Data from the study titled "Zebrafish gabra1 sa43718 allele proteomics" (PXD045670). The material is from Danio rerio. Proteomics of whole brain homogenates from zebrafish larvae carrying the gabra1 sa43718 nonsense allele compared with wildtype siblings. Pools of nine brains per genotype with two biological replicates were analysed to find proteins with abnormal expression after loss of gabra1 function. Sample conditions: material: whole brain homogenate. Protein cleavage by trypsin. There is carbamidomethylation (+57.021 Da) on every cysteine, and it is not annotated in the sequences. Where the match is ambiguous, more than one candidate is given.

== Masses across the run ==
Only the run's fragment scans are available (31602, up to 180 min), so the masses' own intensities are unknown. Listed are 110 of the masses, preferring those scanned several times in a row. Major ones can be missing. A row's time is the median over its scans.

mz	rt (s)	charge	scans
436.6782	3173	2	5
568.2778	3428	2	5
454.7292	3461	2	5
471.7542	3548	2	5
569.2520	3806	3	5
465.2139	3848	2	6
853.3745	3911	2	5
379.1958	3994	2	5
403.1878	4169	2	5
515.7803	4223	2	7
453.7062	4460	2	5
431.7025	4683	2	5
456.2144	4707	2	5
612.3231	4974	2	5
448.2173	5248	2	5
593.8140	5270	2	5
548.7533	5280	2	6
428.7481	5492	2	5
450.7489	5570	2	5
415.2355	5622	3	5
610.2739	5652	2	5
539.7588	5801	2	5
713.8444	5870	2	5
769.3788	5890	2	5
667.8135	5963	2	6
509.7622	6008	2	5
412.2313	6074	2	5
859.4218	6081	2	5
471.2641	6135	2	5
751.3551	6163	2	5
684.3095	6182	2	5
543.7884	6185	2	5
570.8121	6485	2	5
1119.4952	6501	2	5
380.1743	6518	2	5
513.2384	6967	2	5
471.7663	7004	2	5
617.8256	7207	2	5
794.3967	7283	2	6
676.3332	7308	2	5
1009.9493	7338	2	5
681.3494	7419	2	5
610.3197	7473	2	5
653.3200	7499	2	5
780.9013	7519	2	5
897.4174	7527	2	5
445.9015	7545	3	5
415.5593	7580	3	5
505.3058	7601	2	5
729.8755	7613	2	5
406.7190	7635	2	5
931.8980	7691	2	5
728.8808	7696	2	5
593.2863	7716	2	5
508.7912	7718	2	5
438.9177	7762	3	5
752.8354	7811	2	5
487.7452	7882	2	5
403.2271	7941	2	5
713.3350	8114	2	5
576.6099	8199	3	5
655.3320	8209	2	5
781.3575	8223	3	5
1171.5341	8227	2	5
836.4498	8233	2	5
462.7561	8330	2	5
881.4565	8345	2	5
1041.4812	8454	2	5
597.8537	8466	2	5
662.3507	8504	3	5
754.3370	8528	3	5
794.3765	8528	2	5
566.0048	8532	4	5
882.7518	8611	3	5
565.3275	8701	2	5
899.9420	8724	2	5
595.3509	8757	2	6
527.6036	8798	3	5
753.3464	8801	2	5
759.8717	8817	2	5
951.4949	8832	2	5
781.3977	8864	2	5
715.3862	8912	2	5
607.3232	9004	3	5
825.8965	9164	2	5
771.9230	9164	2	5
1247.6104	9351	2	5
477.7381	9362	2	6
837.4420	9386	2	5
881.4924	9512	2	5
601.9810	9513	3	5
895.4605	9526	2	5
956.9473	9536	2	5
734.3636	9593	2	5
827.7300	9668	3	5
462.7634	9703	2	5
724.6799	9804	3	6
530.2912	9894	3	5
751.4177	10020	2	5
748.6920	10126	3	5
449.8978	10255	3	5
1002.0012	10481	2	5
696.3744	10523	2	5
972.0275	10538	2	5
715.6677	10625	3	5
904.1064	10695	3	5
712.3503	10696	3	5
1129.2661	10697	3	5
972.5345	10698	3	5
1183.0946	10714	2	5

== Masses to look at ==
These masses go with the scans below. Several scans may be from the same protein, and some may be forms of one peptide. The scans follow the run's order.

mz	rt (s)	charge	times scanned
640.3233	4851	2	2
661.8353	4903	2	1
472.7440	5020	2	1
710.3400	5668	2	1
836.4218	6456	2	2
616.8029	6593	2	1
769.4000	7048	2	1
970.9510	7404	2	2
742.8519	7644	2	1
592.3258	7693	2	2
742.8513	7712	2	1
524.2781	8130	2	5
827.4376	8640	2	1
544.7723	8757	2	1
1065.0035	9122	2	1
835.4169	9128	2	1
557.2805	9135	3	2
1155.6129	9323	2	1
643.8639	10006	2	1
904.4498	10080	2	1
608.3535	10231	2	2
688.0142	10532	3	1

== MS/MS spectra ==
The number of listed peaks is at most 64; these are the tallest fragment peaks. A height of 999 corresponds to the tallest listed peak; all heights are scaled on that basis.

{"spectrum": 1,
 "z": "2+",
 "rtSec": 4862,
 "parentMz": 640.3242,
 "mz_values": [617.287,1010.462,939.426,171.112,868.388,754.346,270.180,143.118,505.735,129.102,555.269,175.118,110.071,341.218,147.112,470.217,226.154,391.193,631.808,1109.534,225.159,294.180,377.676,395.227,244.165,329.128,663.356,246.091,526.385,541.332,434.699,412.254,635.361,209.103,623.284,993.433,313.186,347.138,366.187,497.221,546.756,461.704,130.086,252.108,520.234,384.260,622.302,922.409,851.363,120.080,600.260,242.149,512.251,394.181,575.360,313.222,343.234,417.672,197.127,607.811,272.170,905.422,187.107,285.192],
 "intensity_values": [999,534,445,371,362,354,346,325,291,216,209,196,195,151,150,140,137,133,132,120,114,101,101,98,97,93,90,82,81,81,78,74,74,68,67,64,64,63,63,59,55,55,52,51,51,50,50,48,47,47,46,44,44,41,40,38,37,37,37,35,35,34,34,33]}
Putative peptide: GLVAANHPESER (almost certain)
Source protein: Spectrin beta chain (sptbn1, A0AB13A3L2)
Peak labels: [(110.071, "Imm-H"), (143.118, "a2"), (171.112, "b2"), (175.118, "y1"), (242.149, "internal VAA"), (252.108, "internal NH"), (270.180, "b3"), (313.222, "a4"), (341.218, "b4"), (377.676, "y6++"), (384.260, "a5"), (391.193, "y3"), (394.181, "internal AANH"), (412.254, "b5"), (434.699, "y7++"), (461.704, "y8-NH3++"), (470.217, "y8++"), (497.221, "y9-NH3++"), (505.735, "y9++"), (520.234, "y4"), (546.756, "y10-NH3++"), (555.269, "y10++"), (600.260, "y5-NH3"), (617.287, "y5"), (631.808, "precursor-NH3++"), (635.361, "a7"), (663.356, "b7"), (754.346, "y6"), (851.363, "y7-NH3"), (868.388, "y7"), (939.426, "y8"), (993.433, "y9-NH3"), (1010.462, "y9"), (1109.534, "y10")]

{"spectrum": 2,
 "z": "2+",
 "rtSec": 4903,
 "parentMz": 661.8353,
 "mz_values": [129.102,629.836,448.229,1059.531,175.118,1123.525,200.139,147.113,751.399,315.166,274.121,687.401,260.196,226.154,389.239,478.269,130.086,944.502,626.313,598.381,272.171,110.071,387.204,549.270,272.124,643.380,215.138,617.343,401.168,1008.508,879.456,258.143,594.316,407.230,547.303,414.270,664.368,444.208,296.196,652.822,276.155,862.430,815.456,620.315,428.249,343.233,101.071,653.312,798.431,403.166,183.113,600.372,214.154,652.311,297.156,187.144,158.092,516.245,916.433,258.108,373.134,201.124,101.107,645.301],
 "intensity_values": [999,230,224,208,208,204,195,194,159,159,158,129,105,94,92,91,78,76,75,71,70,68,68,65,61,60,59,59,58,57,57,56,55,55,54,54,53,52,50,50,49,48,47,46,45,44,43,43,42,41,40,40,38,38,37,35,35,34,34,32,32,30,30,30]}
Putative peptide: AKDEQSSVAM[+15.9949]LK (almost certain)
Source protein: Spectrin beta chain (sptbn1, A0AB13A3L2)
Peak labels: [(101.071, "Imm-Q"), (101.107, "Imm-K"), (129.102, "y1-H2O"), (130.086, "y1-NH3"), (147.113, "y1"), (183.113, "b2-NH3"), (200.139, "b2"), (258.143, "internal SVA"), (260.196, "y2"), (297.156, "b3-H2O"), (315.166, "b3"), (343.233, "y3-CH4SO"), (373.134, "internal DEQ"), (407.230, "y3"), (414.270, "y4-CH4SO"), (444.208, "b4"), (478.269, "y4"), (594.316, "y11-CH4SO++"), (600.372, "y6-CH4SO"), (626.313, "y11++"), (629.836, "precursor-CH4SO++"), (652.822, "precursor-H2O++"), (664.368, "y6"), (687.401, "y7-CH4SO"), (751.399, "y7"), (815.456, "y8-CH4SO"), (862.430, "y8-NH3"), (879.456, "y8"), (916.433, "b9"), (944.502, "y9-CH4SO"), (1008.508, "y9"), (1059.531, "y10-CH4SO"), (1123.525, "y10")]

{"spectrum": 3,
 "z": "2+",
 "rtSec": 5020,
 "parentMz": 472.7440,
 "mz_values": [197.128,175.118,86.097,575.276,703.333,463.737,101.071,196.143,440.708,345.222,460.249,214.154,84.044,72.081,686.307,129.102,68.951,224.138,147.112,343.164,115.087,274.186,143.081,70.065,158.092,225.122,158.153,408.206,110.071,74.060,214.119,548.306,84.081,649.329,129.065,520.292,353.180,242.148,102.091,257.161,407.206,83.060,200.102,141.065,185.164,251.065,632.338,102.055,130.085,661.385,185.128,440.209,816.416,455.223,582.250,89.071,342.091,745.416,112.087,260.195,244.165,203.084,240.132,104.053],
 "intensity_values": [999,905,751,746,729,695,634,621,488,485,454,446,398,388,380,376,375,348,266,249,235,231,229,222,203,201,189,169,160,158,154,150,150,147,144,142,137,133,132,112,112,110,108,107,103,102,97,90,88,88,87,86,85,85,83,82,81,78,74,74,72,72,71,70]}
Putative peptide: QLQDDAVR (almost certain)
Source protein: Spectrin beta chain (sptbn1, A0AB13A3L2)
Peak labels: [(72.081, "Imm-V"), (84.044, "Imm-Q-NH3"), (86.097, "Imm-L/I"), (101.071, "a1"), (112.087, "Imm-R-NH3"), (158.092, "y1-NH3"), (175.118, "y1"), (214.154, "a2"), (224.138, "b2-H2O"), (225.122, "b2-NH3"), (242.148, "b2"), (257.161, "y2-NH3"), (274.186, "y2"), (343.164, "y6-H2O++"), (345.222, "y3"), (353.180, "b3-NH3"), (460.249, "y4"), (463.737, "precursor-H2O++"), (575.276, "y5"), (582.250, "b5-H2O"), (686.307, "y6-NH3"), (703.333, "y6"), (816.416, "y7")]

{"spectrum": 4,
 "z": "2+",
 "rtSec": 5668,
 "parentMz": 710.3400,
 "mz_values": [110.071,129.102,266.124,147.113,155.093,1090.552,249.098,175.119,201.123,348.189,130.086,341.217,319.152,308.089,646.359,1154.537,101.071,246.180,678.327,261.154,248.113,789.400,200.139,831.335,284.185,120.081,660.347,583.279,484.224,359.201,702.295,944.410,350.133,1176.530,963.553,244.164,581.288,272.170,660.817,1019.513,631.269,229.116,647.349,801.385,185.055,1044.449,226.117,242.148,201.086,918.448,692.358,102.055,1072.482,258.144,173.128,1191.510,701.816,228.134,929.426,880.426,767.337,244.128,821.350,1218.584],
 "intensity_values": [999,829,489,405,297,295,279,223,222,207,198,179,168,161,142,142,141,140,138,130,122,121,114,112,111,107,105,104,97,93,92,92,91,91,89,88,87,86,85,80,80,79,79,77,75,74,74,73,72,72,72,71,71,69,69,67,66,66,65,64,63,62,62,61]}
Putative peptide: HQAFM[+15.9949]AELQSNK (almost certain)
Source protein: Spectrin beta chain (sptbn1, A0AB13A3L2)
Peak labels: [(101.071, "Imm-Q"), (102.055, "Imm-E"), (110.071, "Imm-H"), (120.081, "Imm-F"), (129.102, "y1-H2O"), (130.086, "y1-NH3"), (147.113, "y1"), (201.086, "internal AE"), (242.148, "internal LQ"), (244.128, "y2-NH3"), (248.113, "b2-H2O"), (249.098, "b2-NH3"), (261.154, "y2"), (266.124, "b2"), (319.152, "b3-H2O"), (348.189, "y3"), (484.224, "b4"), (631.269, "b5"), (701.816, "precursor-NH3++"), (702.295, "b6"), (767.337, "b7-CH4SO"), (789.400, "y7"), (831.335, "b7"), (880.426, "b8-CH4SO"), (918.448, "y8-H2O"), (944.410, "b8"), (1019.513, "y9-CH4SO"), (1072.482, "b9"), (1154.537, "y10")]

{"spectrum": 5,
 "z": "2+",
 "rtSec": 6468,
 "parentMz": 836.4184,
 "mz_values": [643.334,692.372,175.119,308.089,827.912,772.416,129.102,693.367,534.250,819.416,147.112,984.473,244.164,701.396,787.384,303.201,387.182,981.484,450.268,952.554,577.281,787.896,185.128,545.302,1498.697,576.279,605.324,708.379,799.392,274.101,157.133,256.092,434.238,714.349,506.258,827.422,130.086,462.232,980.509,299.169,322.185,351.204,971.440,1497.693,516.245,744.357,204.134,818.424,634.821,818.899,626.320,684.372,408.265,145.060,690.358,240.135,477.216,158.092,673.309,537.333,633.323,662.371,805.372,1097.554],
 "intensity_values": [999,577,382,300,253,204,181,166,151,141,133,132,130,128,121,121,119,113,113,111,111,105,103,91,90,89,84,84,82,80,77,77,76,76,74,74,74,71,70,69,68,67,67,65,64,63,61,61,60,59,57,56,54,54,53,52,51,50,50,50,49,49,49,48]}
Putative peptide: LASDGNINADRIQER (highly likely)
Source protein: Spectrin beta chain (sptbn1, A0AB13A3L2)
Peak labels: [(157.133, "a2"), (158.092, "y1-NH3"), (175.119, "y1"), (185.128, "b2"), (244.164, "a3"), (256.092, "internal ASD-H2O"), (274.101, "internal ASD"), (299.169, "internal INA"), (387.182, "b4"), (545.302, "y4"), (634.821, "y11-NH3++"), (643.334, "y11++"), (684.372, "y5-NH3"), (701.396, "y5"), (744.357, "y13++"), (799.392, "y6-NH3"), (827.422, "precursor-H2O++"), (827.912, "precursor-NH3++"), (971.440, "b10"), (984.473, "y8-NH3"), (1097.554, "y9-NH3")]

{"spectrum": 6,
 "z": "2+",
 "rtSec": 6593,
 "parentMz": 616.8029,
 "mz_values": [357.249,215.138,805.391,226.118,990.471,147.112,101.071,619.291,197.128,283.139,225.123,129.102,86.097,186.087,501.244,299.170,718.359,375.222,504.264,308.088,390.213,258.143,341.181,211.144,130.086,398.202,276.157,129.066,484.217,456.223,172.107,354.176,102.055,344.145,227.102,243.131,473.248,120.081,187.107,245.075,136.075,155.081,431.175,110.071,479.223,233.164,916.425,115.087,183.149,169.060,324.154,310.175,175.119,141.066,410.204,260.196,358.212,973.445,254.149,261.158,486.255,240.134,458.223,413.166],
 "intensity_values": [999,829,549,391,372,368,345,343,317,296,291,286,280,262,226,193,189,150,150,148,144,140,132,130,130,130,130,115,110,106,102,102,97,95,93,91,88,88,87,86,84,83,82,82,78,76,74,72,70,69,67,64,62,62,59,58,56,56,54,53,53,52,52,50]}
Putative peptide: ELGQSVDEVEK (almost certain)
Source protein: Spectrin beta chain (sptbn1, A0AB13A3L2)
Peak labels: [(86.097, "Imm-L/I"), (101.071, "Imm-Q"), (102.055, "a1"), (129.102, "y1-H2O"), (130.086, "y1-NH3"), (147.112, "y1"), (186.087, "internal GQ"), (187.107, "internal SV"), (215.138, "a2"), (225.123, "b2-H2O"), (243.131, "b2"), (245.075, "internal DE"), (258.143, "y2-H2O"), (276.157, "y2"), (299.170, "internal LGQ"), (344.145, "internal VDE"), (375.222, "y3"), (410.204, "b4-H2O"), (431.175, "internal SVDE"), (458.223, "y8-H2O++"), (486.255, "y4-H2O"), (504.264, "y4"), (619.291, "y5"), (718.359, "y6"), (805.391, "y7"), (916.425, "y8-NH3"), (973.445, "y9-NH3"), (990.471, "y9")]

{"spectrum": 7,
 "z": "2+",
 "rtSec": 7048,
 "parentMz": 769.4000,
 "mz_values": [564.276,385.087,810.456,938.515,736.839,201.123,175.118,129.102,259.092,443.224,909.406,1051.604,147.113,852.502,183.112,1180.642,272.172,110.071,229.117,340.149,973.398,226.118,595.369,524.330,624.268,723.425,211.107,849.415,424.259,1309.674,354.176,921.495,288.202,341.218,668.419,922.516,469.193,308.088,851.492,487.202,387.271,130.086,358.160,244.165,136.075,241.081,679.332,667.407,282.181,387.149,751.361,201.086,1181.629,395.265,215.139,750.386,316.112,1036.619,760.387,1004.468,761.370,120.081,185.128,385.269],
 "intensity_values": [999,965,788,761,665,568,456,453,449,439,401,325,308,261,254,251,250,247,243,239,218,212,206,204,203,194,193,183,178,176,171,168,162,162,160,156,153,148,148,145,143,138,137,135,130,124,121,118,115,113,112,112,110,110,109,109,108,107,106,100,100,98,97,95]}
Putative peptide: EVEELQSQAHVLR (almost certain)
Source protein: Spectrin beta chain (sptbn1, A0AB13A3L2)
Peak labels: [(110.071, "Imm-H"), (175.118, "y1"), (201.123, "a2"), (211.107, "b2-H2O"), (229.117, "b2"), (288.202, "y2"), (340.149, "b3-H2O"), (358.160, "b3"), (387.271, "y3"), (469.193, "b4-H2O"), (487.202, "b4"), (524.330, "y4"), (595.369, "y5"), (723.425, "y6"), (810.456, "y7"), (921.495, "y8-NH3"), (938.515, "y8"), (1051.604, "y9"), (1180.642, "y10"), (1309.674, "y11")]

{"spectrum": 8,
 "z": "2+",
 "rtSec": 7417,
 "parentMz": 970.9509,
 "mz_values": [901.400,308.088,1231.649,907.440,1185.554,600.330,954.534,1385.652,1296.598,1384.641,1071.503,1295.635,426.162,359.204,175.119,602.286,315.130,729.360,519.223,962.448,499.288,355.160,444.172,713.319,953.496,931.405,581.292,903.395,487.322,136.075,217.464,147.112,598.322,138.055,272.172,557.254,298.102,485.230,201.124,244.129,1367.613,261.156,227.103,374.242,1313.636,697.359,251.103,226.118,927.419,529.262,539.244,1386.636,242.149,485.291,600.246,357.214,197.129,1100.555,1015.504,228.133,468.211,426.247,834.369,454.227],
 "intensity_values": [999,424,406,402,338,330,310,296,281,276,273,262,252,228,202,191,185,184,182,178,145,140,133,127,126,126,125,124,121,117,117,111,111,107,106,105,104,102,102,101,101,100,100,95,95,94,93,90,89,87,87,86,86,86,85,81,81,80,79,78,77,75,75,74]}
Putative peptide: EGEQIAQNGLPSDQDSPR (almost certain)
Source protein: Spectrin beta chain (sptbn1, A0AB13A3L2)
Peak labels: [(175.119, "y1"), (272.172, "y2"), (298.102, "b3-H2O"), (315.130, "internal GEQ"), (359.204, "y3"), (426.162, "b4-H2O"), (444.172, "b4"), (529.262, "a5"), (539.244, "b5-H2O"), (557.254, "b5"), (602.286, "y5"), (901.400, "y8"), (927.419, "b9"), (962.448, "precursor-NH3++"), (1071.503, "y10"), (1185.554, "y11"), (1296.598, "y12-NH3"), (1367.613, "y13-NH3"), (1384.641, "y13"), (1385.652, "y13 M+1")]

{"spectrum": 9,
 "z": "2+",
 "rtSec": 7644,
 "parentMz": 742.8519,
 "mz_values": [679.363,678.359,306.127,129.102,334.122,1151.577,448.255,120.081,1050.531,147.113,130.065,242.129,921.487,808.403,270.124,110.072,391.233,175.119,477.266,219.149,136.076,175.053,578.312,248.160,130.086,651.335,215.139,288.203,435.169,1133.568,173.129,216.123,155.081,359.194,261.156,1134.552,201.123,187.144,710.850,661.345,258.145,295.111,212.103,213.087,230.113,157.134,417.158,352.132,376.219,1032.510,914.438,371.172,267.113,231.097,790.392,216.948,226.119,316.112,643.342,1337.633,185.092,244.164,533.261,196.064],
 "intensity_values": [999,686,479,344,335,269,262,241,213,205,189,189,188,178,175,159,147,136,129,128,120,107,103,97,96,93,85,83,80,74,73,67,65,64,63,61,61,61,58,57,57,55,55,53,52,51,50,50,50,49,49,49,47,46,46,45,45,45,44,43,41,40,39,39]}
Putative peptide: M[+15.9949]WTELETTTQTK (almost certain)
Source protein: Spectrin beta chain (sptbn1, A0AB13A3L2)
Peak labels: [(129.102, "y1-H2O"), (130.086, "y1-NH3"), (147.113, "y1"), (212.103, "internal TQ-H2O"), (213.087, "internal TE-H2O"), (230.113, "internal TQ"), (231.097, "internal TE"), (248.160, "y2"), (270.124, "b2-CH4SO"), (306.127, "a2"), (316.112, "b2-H2O"), (334.122, "b2"), (359.194, "y3-NH3"), (371.172, "b3-CH4SO"), (376.219, "y3"), (417.158, "b3-H2O"), (435.169, "b3"), (477.266, "y4"), (578.312, "y5"), (661.345, "y6-H2O"), (679.363, "y6"), (710.850, "precursor-CH4SO++"), (790.392, "y7-H2O"), (808.403, "y7"), (921.487, "y8"), (1050.531, "y9"), (1133.568, "y10-H2O"), (1134.552, "y10-NH3"), (1151.577, "y10")]

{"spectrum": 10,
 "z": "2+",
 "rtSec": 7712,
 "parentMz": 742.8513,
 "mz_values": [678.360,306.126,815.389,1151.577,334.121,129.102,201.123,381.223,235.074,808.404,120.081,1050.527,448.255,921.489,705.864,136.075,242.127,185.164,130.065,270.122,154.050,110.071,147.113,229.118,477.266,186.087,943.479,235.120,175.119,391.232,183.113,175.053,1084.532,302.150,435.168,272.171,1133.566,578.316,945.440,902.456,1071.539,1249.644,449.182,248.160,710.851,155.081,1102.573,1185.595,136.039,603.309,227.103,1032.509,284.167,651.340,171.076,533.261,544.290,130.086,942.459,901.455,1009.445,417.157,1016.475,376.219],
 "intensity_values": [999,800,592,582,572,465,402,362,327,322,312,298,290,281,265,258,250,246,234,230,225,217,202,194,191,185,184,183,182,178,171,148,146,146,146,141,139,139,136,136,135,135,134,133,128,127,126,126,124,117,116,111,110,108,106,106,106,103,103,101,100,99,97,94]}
The same precursor as scan 9. The peaks in common include scan 9's y2, y3, y4, y5, y7, y8, y9 and y10.
Putative peptide: M[+15.9949]WTELETTTQTK (almost certain)
Source protein: Spectrin beta chain (sptbn1, A0AB13A3L2)
Peak labels: [(129.102, "y1-H2O"), (130.086, "y1-NH3"), (147.113, "y1"), (248.160, "y2"), (270.122, "b2-CH4SO"), (306.126, "a2"), (334.121, "b2"), (376.219, "y3"), (417.157, "b3-H2O"), (435.168, "b3"), (477.266, "y4"), (578.316, "y5"), (710.851, "precursor-CH4SO++"), (808.404, "y7"), (921.489, "y8"), (1050.527, "y9"), (1133.566, "y10-H2O"), (1151.577, "y10")]

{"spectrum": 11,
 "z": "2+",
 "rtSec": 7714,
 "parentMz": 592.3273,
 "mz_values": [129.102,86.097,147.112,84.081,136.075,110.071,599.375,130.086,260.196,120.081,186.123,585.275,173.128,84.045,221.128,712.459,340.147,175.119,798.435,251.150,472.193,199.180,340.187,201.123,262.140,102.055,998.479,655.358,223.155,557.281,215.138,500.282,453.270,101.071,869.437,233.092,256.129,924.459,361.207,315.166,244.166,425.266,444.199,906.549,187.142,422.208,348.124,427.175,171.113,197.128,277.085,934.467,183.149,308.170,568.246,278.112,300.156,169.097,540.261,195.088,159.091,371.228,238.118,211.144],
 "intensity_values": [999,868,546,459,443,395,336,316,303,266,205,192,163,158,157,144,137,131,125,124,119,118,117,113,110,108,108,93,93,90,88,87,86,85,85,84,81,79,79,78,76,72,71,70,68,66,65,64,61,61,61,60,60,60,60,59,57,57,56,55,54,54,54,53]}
Putative peptide: YNGHLPIEIK (almost certain)
Source protein: Nicotinamide phosphoribosyltransferase (nampt1, E7F8T6)
Peak labels: [(84.045, "Imm-E-H2O"), (84.081, "Imm-K-NH3"), (86.097, "Imm-L/I"), (102.055, "Imm-E"), (110.071, "Imm-H"), (129.102, "y1-H2O"), (130.086, "y1-NH3"), (136.075, "Imm-Y"), (147.112, "y1"), (183.149, "internal LP-CO"), (195.088, "internal GH"), (211.144, "internal LP"), (223.155, "internal HL-CO"), (251.150, "internal HL"), (260.196, "y2"), (278.112, "b2"), (308.170, "internal GHL"), (340.187, "internal PIE"), (371.228, "y3-H2O"), (425.266, "y7++"), (444.199, "a4"), (453.270, "internal LPIE"), (472.193, "b4"), (557.281, "a5"), (568.246, "b5-NH3"), (585.275, "b5"), (599.375, "y5"), (712.459, "y6"), (924.459, "b8")]

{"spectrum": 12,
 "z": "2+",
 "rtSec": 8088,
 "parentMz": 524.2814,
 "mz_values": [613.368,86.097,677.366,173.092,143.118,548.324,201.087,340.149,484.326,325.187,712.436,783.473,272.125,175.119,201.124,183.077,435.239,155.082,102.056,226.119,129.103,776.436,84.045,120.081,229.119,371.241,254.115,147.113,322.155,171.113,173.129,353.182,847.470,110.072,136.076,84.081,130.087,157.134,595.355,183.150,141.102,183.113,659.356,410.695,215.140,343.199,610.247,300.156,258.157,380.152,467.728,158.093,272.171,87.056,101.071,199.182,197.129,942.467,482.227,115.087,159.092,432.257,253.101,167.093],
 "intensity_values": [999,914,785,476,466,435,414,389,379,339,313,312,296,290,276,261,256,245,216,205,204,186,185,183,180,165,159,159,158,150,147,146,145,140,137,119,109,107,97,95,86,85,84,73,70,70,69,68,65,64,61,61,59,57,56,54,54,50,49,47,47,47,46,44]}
Putative peptide: EAAVELLM[+15.9949]R (almost certain)
Source protein: Spectrin beta chain (sptbn1, A0AB13A3L2)
Peak labels: [(84.045, "Imm-E-H2O"), (86.097, "Imm-L/I"), (102.056, "a1"), (143.118, "internal AV-CO"), (158.093, "y1-NH3"), (171.113, "internal AV"), (173.092, "a2"), (175.119, "y1"), (183.077, "b2-H2O"), (201.087, "b2"), (201.124, "internal VE-CO"), (229.119, "internal VE"), (254.115, "b3-H2O"), (258.157, "y2-CH4SO"), (272.125, "b3"), (300.156, "internal AVE"), (322.155, "y2"), (353.182, "b4-H2O"), (371.241, "y3-CH4SO"), (435.239, "y3"), (482.227, "b5-H2O"), (484.326, "y4-CH4SO"), (548.324, "y4"), (613.368, "y5-CH4SO"), (659.356, "y5-H2O"), (677.366, "y5"), (712.436, "y6-CH4SO"), (776.436, "y6"), (783.473, "y7-CH4SO"), (847.470, "y7")]

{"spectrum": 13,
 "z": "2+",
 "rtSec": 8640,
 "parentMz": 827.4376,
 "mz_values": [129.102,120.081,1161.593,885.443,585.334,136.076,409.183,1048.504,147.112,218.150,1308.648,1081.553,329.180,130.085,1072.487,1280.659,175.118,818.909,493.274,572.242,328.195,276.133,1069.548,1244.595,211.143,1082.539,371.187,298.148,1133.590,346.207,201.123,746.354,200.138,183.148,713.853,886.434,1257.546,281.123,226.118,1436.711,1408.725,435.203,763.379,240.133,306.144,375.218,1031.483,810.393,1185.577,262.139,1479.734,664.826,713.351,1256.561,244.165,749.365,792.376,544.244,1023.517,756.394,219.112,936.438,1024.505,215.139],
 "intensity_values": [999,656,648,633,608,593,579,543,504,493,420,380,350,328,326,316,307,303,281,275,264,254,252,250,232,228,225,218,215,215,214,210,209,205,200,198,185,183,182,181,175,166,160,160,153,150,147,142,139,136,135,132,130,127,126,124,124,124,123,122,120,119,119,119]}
Putative peptide: LRVTDGNEYLFQAK (almost certain)
Source protein: Spectrin beta chain (sptbn1, A0AB13A3L2)
Peak labels: [(120.081, "Imm-F"), (129.102, "y1-H2O"), (130.085, "y1-NH3"), (136.076, "Imm-Y"), (147.112, "y1"), (200.138, "y2-H2O"), (201.123, "y2-NH3"), (218.150, "y2"), (276.133, "internal FQ"), (328.195, "y3-H2O"), (329.180, "y3-NH3"), (346.207, "y3"), (493.274, "y4"), (585.334, "b5"), (756.394, "b7"), (818.909, "precursor-NH3++"), (885.443, "b8"), (1031.483, "b9-NH3"), (1048.504, "b9"), (1069.548, "y9"), (1133.590, "a10"), (1161.593, "b10"), (1280.659, "a11"), (1308.648, "b11"), (1408.725, "a12"), (1436.711, "b12")]

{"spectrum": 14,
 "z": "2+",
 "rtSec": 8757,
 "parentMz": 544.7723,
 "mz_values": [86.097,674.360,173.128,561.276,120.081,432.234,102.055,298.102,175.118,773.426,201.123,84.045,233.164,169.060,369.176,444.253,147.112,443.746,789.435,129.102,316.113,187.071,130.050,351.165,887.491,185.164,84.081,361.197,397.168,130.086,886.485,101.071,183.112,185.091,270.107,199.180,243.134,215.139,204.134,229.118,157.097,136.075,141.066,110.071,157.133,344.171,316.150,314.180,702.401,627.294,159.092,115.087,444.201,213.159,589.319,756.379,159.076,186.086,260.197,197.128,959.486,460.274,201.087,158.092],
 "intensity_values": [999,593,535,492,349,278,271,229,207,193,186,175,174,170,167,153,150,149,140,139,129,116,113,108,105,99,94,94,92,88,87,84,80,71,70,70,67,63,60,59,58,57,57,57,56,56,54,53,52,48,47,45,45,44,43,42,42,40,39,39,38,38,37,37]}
Putative peptide: EGEVLEAWR (almost certain)
Source protein: Spectrin beta chain (sptbn1, A0AB13A3L2)
Peak labels: [(84.045, "Imm-E-H2O"), (86.097, "Imm-L/I"), (102.055, "a1"), (158.092, "y1-NH3"), (159.076, "a2"), (159.092, "Imm-W"), (169.060, "b2-H2O"), (175.118, "y1"), (185.164, "internal VL-CO"), (187.071, "b2"), (201.087, "internal EA"), (213.159, "internal VL"), (215.139, "internal LE-CO"), (229.118, "internal EV"), (243.134, "internal LE"), (298.102, "b3-H2O"), (316.113, "b3"), (344.171, "y2-NH3"), (361.197, "y2"), (397.168, "b4-H2O"), (432.234, "y3"), (561.276, "y4"), (674.360, "y5"), (773.426, "y6"), (959.486, "y8")]
Likely also present: TVPSLEEALK, 2+, precursor 543.81. Ions: y1 147.112, b2 201.123, y2 260.197, y4 460.274, y5 589.319, y6 702.401, b7 756.379, y7 789.435, y8 886.485

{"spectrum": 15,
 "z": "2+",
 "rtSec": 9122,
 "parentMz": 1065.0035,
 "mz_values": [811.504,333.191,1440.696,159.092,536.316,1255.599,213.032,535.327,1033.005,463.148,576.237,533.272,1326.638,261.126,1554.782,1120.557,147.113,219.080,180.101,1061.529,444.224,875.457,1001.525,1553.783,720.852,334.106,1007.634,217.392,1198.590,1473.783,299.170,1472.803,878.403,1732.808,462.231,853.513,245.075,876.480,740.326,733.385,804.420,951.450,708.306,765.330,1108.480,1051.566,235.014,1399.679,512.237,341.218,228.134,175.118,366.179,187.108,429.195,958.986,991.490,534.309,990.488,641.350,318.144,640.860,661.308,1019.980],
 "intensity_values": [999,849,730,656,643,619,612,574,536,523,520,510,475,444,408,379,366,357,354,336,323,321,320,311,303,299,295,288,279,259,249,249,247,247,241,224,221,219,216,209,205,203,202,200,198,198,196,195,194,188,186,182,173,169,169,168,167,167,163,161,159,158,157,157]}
Putative peptide: M[+15.9949]ADELINAGHADAATVAEWK (almost certain)
Source protein: Spectrin beta chain (sptbn1, A0AB13A3L2)
Peak labels: [(147.113, "y1"), (159.092, "Imm-W"), (219.080, "b2"), (228.134, "internal IN"), (245.075, "internal DE"), (299.170, "internal INA"), (333.191, "y2"), (334.106, "b3"), (341.218, "internal LIN"), (429.195, "internal ADEL"), (444.224, "y3-H2O"), (462.231, "y3"), (463.148, "b4"), (512.237, "b5-CH4SO"), (533.272, "y4"), (576.237, "b5"), (720.852, "y14++"), (733.385, "y6"), (740.326, "b15-H2O++"), (804.420, "y7"), (875.457, "y8"), (990.488, "y9"), (991.490, "y19++"), (1033.005, "precursor-CH4SO++"), (1061.529, "y10"), (1198.590, "y11"), (1255.599, "y12"), (1326.638, "y13"), (1440.696, "y14"), (1553.783, "y15"), (1554.782, "y15 M+1"), (1732.808, "b18-CH4SO")]

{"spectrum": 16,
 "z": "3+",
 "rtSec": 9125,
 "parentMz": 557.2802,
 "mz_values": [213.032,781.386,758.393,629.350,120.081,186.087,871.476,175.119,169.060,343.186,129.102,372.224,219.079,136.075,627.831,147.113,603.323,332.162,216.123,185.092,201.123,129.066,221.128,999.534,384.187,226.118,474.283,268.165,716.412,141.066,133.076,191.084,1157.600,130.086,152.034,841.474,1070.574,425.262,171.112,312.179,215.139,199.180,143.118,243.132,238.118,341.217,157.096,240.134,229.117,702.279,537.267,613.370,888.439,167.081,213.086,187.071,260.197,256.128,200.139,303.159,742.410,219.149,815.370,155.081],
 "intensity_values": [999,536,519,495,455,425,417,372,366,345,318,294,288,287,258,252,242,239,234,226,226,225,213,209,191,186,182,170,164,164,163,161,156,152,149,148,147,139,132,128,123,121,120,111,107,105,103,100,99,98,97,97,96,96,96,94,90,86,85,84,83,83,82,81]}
Putative peptide: GQETPSAQLEGFLHR (almost certain)
Source protein: Spectrin beta chain (sptbn1, A0AB13A3L2)
Peak labels: [(120.081, "Imm-F"), (169.060, "b2-NH3"), (175.119, "y1"), (186.087, "b2"), (238.118, "internal PSA-H2O"), (256.128, "internal PSA"), (312.179, "y2"), (384.187, "internal PSAQ"), (425.262, "y3"), (627.831, "y11++"), (629.350, "y5"), (758.393, "y6"), (871.476, "y7"), (999.534, "y8"), (1070.574, "y9"), (1157.600, "y10")]

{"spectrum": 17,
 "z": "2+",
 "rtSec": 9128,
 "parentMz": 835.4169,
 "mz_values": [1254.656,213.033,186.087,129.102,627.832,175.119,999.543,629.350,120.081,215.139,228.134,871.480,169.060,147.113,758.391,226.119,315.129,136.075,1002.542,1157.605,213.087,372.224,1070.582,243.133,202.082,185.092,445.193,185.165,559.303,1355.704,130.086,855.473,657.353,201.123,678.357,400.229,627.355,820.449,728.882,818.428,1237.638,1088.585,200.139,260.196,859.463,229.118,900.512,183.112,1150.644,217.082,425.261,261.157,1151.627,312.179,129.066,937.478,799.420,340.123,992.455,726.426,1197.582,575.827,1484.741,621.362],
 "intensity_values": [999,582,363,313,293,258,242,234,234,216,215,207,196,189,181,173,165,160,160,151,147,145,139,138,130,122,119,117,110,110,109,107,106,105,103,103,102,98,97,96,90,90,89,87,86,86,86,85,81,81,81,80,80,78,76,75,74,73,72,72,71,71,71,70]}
The same neutral mass as scan 16, at another charge and at about the same time. Shared peaks include that scan's y3, y5, y6, y7, y8, y9, y10 and y11++.
Putative peptide: GQETPSAQLEGFLHR (almost certain)
Source protein: Spectrin beta chain (sptbn1, A0AB13A3L2)
Peak labels: [(120.081, "Imm-F"), (169.060, "b2-NH3"), (175.119, "y1"), (185.092, "internal PS"), (186.087, "b2"), (215.139, "internal LE-CO"), (243.133, "internal LE"), (261.157, "internal FL"), (312.179, "y2"), (315.129, "b3"), (425.261, "y3"), (627.832, "y11++"), (629.350, "y5"), (678.357, "y12++"), (758.391, "y6"), (871.480, "y7"), (999.543, "y8"), (1070.582, "y9"), (1157.605, "y10"), (1237.638, "y11-NH3"), (1254.656, "y11"), (1355.704, "y12"), (1484.741, "y13")]

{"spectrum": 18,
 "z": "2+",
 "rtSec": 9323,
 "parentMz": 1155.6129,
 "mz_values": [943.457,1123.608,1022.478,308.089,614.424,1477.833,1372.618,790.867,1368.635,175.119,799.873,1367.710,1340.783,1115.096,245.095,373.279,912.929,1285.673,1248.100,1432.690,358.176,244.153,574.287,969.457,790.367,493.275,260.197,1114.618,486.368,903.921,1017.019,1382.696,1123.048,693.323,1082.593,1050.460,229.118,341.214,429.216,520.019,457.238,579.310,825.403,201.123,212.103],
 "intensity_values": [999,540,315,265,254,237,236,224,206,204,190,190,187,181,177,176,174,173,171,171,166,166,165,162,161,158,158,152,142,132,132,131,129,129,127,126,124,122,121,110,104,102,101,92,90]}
Putative peptide: M[+15.9949]PLATSTDHGNNLQTVQLLIK (almost certain)
Source protein: Spectrin beta chain (sptbn1, A0AB13A3L2)
Peak labels: [(245.095, "b2"), (260.197, "y2"), (358.176, "b3"), (373.279, "y3"), (429.216, "b4"), (457.238, "internal NLQT"), (486.368, "y4"), (614.424, "y5"), (790.367, "b15-H2O++"), (790.867, "b15-NH3++"), (903.921, "b17-H2O++"), (912.929, "b17++"), (969.457, "b18++"), (1017.019, "b19-H2O++"), (1123.608, "precursor-CH4SO++"), (1340.783, "y12"), (1368.635, "b13"), (1477.833, "y13")]

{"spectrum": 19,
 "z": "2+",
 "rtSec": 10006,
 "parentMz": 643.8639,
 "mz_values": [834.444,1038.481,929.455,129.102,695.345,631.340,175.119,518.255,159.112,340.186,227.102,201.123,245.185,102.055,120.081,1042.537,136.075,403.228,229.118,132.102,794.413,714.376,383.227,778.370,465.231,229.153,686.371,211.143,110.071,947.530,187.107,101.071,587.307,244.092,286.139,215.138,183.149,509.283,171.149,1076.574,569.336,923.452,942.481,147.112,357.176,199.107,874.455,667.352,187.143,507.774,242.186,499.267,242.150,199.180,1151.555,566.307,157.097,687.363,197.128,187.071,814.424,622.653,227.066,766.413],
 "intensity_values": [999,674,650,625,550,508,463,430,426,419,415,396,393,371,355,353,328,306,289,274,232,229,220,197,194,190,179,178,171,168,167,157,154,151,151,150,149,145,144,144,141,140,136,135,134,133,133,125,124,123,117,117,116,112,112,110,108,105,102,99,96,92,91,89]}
Putative peptide: LKESEVQDLLL (almost certain)
Source protein: Nicotinamide phosphoribosyltransferase (nampt1, E7F8T6)
Peak labels: [(101.071, "Imm-Q"), (102.055, "Imm-E"), (132.102, "y1"), (242.186, "b2"), (245.185, "y2"), (465.231, "b8++"), (587.307, "b5"), (686.371, "b6"), (814.424, "b7"), (929.455, "b8"), (1042.537, "b9")]

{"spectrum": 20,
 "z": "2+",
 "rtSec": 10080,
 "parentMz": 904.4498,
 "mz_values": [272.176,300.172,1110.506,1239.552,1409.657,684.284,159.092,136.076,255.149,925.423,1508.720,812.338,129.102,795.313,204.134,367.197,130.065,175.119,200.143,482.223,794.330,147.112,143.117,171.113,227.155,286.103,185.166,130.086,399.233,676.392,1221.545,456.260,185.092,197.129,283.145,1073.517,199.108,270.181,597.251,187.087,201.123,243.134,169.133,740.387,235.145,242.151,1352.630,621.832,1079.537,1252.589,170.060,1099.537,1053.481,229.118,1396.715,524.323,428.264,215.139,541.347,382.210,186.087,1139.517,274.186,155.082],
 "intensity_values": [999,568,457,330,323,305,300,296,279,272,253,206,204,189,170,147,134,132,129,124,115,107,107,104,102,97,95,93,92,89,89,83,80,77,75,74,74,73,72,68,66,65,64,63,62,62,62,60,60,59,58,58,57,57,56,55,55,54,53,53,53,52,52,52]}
Putative peptide: WLVGLEGQIQSDDYGK (almost certain)
Source protein: Spectrin beta chain (sptbn1, A0AB13A3L2)
Peak labels: [(129.102, "y1-H2O"), (130.086, "y1-NH3"), (136.076, "Imm-Y"), (143.117, "internal GL-CO"), (147.112, "y1"), (159.092, "Imm-W"), (171.113, "internal GL"), (186.087, "internal GQ"), (204.134, "y2"), (215.139, "internal LE-CO"), (242.151, "internal QI"), (243.134, "internal LE"), (270.181, "internal LVG"), (272.176, "a2"), (300.172, "b2"), (367.197, "y3"), (428.264, "a4"), (456.260, "b4"), (482.223, "y4"), (597.251, "y5"), (684.284, "y6"), (794.330, "y7-H2O"), (795.313, "y7-NH3"), (812.338, "y7"), (925.423, "y8"), (1053.481, "y9"), (1110.506, "y10"), (1221.545, "y11-H2O"), (1239.552, "y11"), (1352.630, "y12"), (1409.657, "y13"), (1508.720, "y14")]

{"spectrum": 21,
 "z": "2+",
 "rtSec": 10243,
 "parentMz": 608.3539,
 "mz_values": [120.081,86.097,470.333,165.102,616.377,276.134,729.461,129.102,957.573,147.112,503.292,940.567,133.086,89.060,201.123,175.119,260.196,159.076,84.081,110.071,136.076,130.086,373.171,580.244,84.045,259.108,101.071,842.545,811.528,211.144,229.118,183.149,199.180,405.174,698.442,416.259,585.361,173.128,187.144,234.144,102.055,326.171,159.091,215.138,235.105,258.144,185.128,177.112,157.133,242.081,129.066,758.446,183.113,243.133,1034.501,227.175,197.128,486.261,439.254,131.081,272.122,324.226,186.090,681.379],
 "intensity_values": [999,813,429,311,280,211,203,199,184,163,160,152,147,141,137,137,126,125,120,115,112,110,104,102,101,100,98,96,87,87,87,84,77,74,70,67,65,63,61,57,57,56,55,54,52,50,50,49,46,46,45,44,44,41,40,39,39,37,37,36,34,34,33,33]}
Putative peptide: FQELLDPLLK (almost certain)
Source protein: Spectrin beta chain (sptbn1, A0AB13A3L2)
Peak labels: [(84.045, "Imm-E-H2O"), (84.081, "Imm-K-NH3"), (86.097, "Imm-L/I"), (101.071, "Imm-Q"), (102.055, "Imm-E"), (120.081, "Imm-F"), (129.102, "y1-H2O"), (130.086, "y1-NH3"), (147.112, "y1"), (183.149, "internal PL-CO"), (199.180, "internal LL-CO"), (201.123, "internal LD-CO"), (211.144, "internal PL"), (215.138, "internal EL-CO"), (227.175, "internal LL"), (229.118, "internal LD"), (243.133, "internal EL"), (259.108, "b2-NH3"), (260.196, "y2"), (276.134, "b2"), (324.226, "internal PLL"), (326.171, "internal LDP"), (405.174, "b3"), (439.254, "internal LLDP"), (470.333, "y4"), (585.361, "y5"), (698.442, "y6"), (811.528, "y7"), (940.567, "y8")]
Likely also present: TGVDLLLSGALR, 2+, precursor 607.86. Ions: b2 159.076, y1 175.119, b3 258.144, b4 373.171, y4 416.259, y5 503.292, y6 616.377, y7 729.461, y8 842.545, y9 957.573

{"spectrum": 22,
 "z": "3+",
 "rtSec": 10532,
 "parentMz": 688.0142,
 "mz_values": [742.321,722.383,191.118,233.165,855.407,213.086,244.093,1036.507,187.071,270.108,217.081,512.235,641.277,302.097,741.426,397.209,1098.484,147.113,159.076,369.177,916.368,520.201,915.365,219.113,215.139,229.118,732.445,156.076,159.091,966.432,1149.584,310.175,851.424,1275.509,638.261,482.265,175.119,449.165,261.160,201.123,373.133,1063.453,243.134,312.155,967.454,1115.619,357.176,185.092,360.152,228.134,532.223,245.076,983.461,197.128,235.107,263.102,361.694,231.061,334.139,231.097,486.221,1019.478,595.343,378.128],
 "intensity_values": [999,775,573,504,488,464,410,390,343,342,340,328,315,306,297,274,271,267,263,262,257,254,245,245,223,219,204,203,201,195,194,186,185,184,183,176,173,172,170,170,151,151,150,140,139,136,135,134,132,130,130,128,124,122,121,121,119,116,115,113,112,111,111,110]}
Putative peptide: DAGVAEAWLLGQEPYLSSR (highly likely)
Source protein: Spectrin beta chain (sptbn1, A0AB13A3L2)
Peak labels: [(159.076, "a2"), (159.091, "Imm-W"), (175.119, "y1"), (187.071, "b2"), (228.134, "internal AGV"), (244.093, "b3"), (357.176, "internal GVAE"), (361.694, "y6++"), (722.383, "y6"), (851.424, "y7"), (1019.478, "y9-NH3"), (1036.507, "y9"), (1149.584, "y10")]

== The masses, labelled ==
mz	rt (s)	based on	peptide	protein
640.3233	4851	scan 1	GLVAANHPESER	sptbn1
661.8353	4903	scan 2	AKDEQSSVAM[+15.9949]LK	sptbn1
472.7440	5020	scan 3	QLQDDAVR	sptbn1
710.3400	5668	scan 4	HQAFM[+15.9949]AELQSNK	sptbn1
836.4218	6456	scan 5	LASDGNINADRIQER	sptbn1
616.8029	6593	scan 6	ELGQSVDEVEK	sptbn1
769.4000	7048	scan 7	EVEELQSQAHVLR	sptbn1
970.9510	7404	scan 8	EGEQIAQNGLPSDQDSPR	sptbn1
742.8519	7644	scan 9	M[+15.9949]WTELETTTQTK	sptbn1
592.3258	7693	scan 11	YNGHLPIEIK	nampt1
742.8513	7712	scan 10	M[+15.9949]WTELETTTQTK	sptbn1
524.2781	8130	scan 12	EAAVELLM[+15.9949]R	sptbn1
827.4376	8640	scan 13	LRVTDGNEYLFQAK	sptbn1
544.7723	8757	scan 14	EGEVLEAWR	sptbn1
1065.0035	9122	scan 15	M[+15.9949]ADELINAGHADAATVAEWK	sptbn1
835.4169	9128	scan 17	GQETPSAQLEGFLHR	sptbn1
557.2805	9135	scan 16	GQETPSAQLEGFLHR	sptbn1
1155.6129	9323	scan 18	M[+15.9949]PLATSTDHGNNLQTVQLLIK	sptbn1
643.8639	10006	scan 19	LKESEVQDLLL	nampt1
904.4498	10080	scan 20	WLVGLEGQIQSDDYGK	sptbn1
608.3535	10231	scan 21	FQELLDPLLK	sptbn1
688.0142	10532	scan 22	DAGVAEAWLLGQEPYLSSR	sptbn1

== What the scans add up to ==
- Scans 1, 2, 3, 4, 5, 6, 7, 8, 9, 10, 12, 13, 14, 15, 16, 17, 18, 20, 21 and 22: 18 peptides of Spectrin beta chain (sptbn1, A0AB13A3L2). These scans cover residues 1156-1170, 1183-1191, 1237-1248, 1282-1293, 1316-1331, 1356-1368, 1388-1397, 1426-1446, 1541-1552, 1577-1588, 1681-1700, 1782-1789, 1806-1814, 1945-1974, 2037-2054, 2096-2110 and 2181-2194 of its 2272 residues.
- Scans 11 and 19: 2 peptides of Nicotinamide phosphoribosyltransferase (nampt1, E7F8T6). These scans cover residues 109-118 and 483-493 of its 493 residues.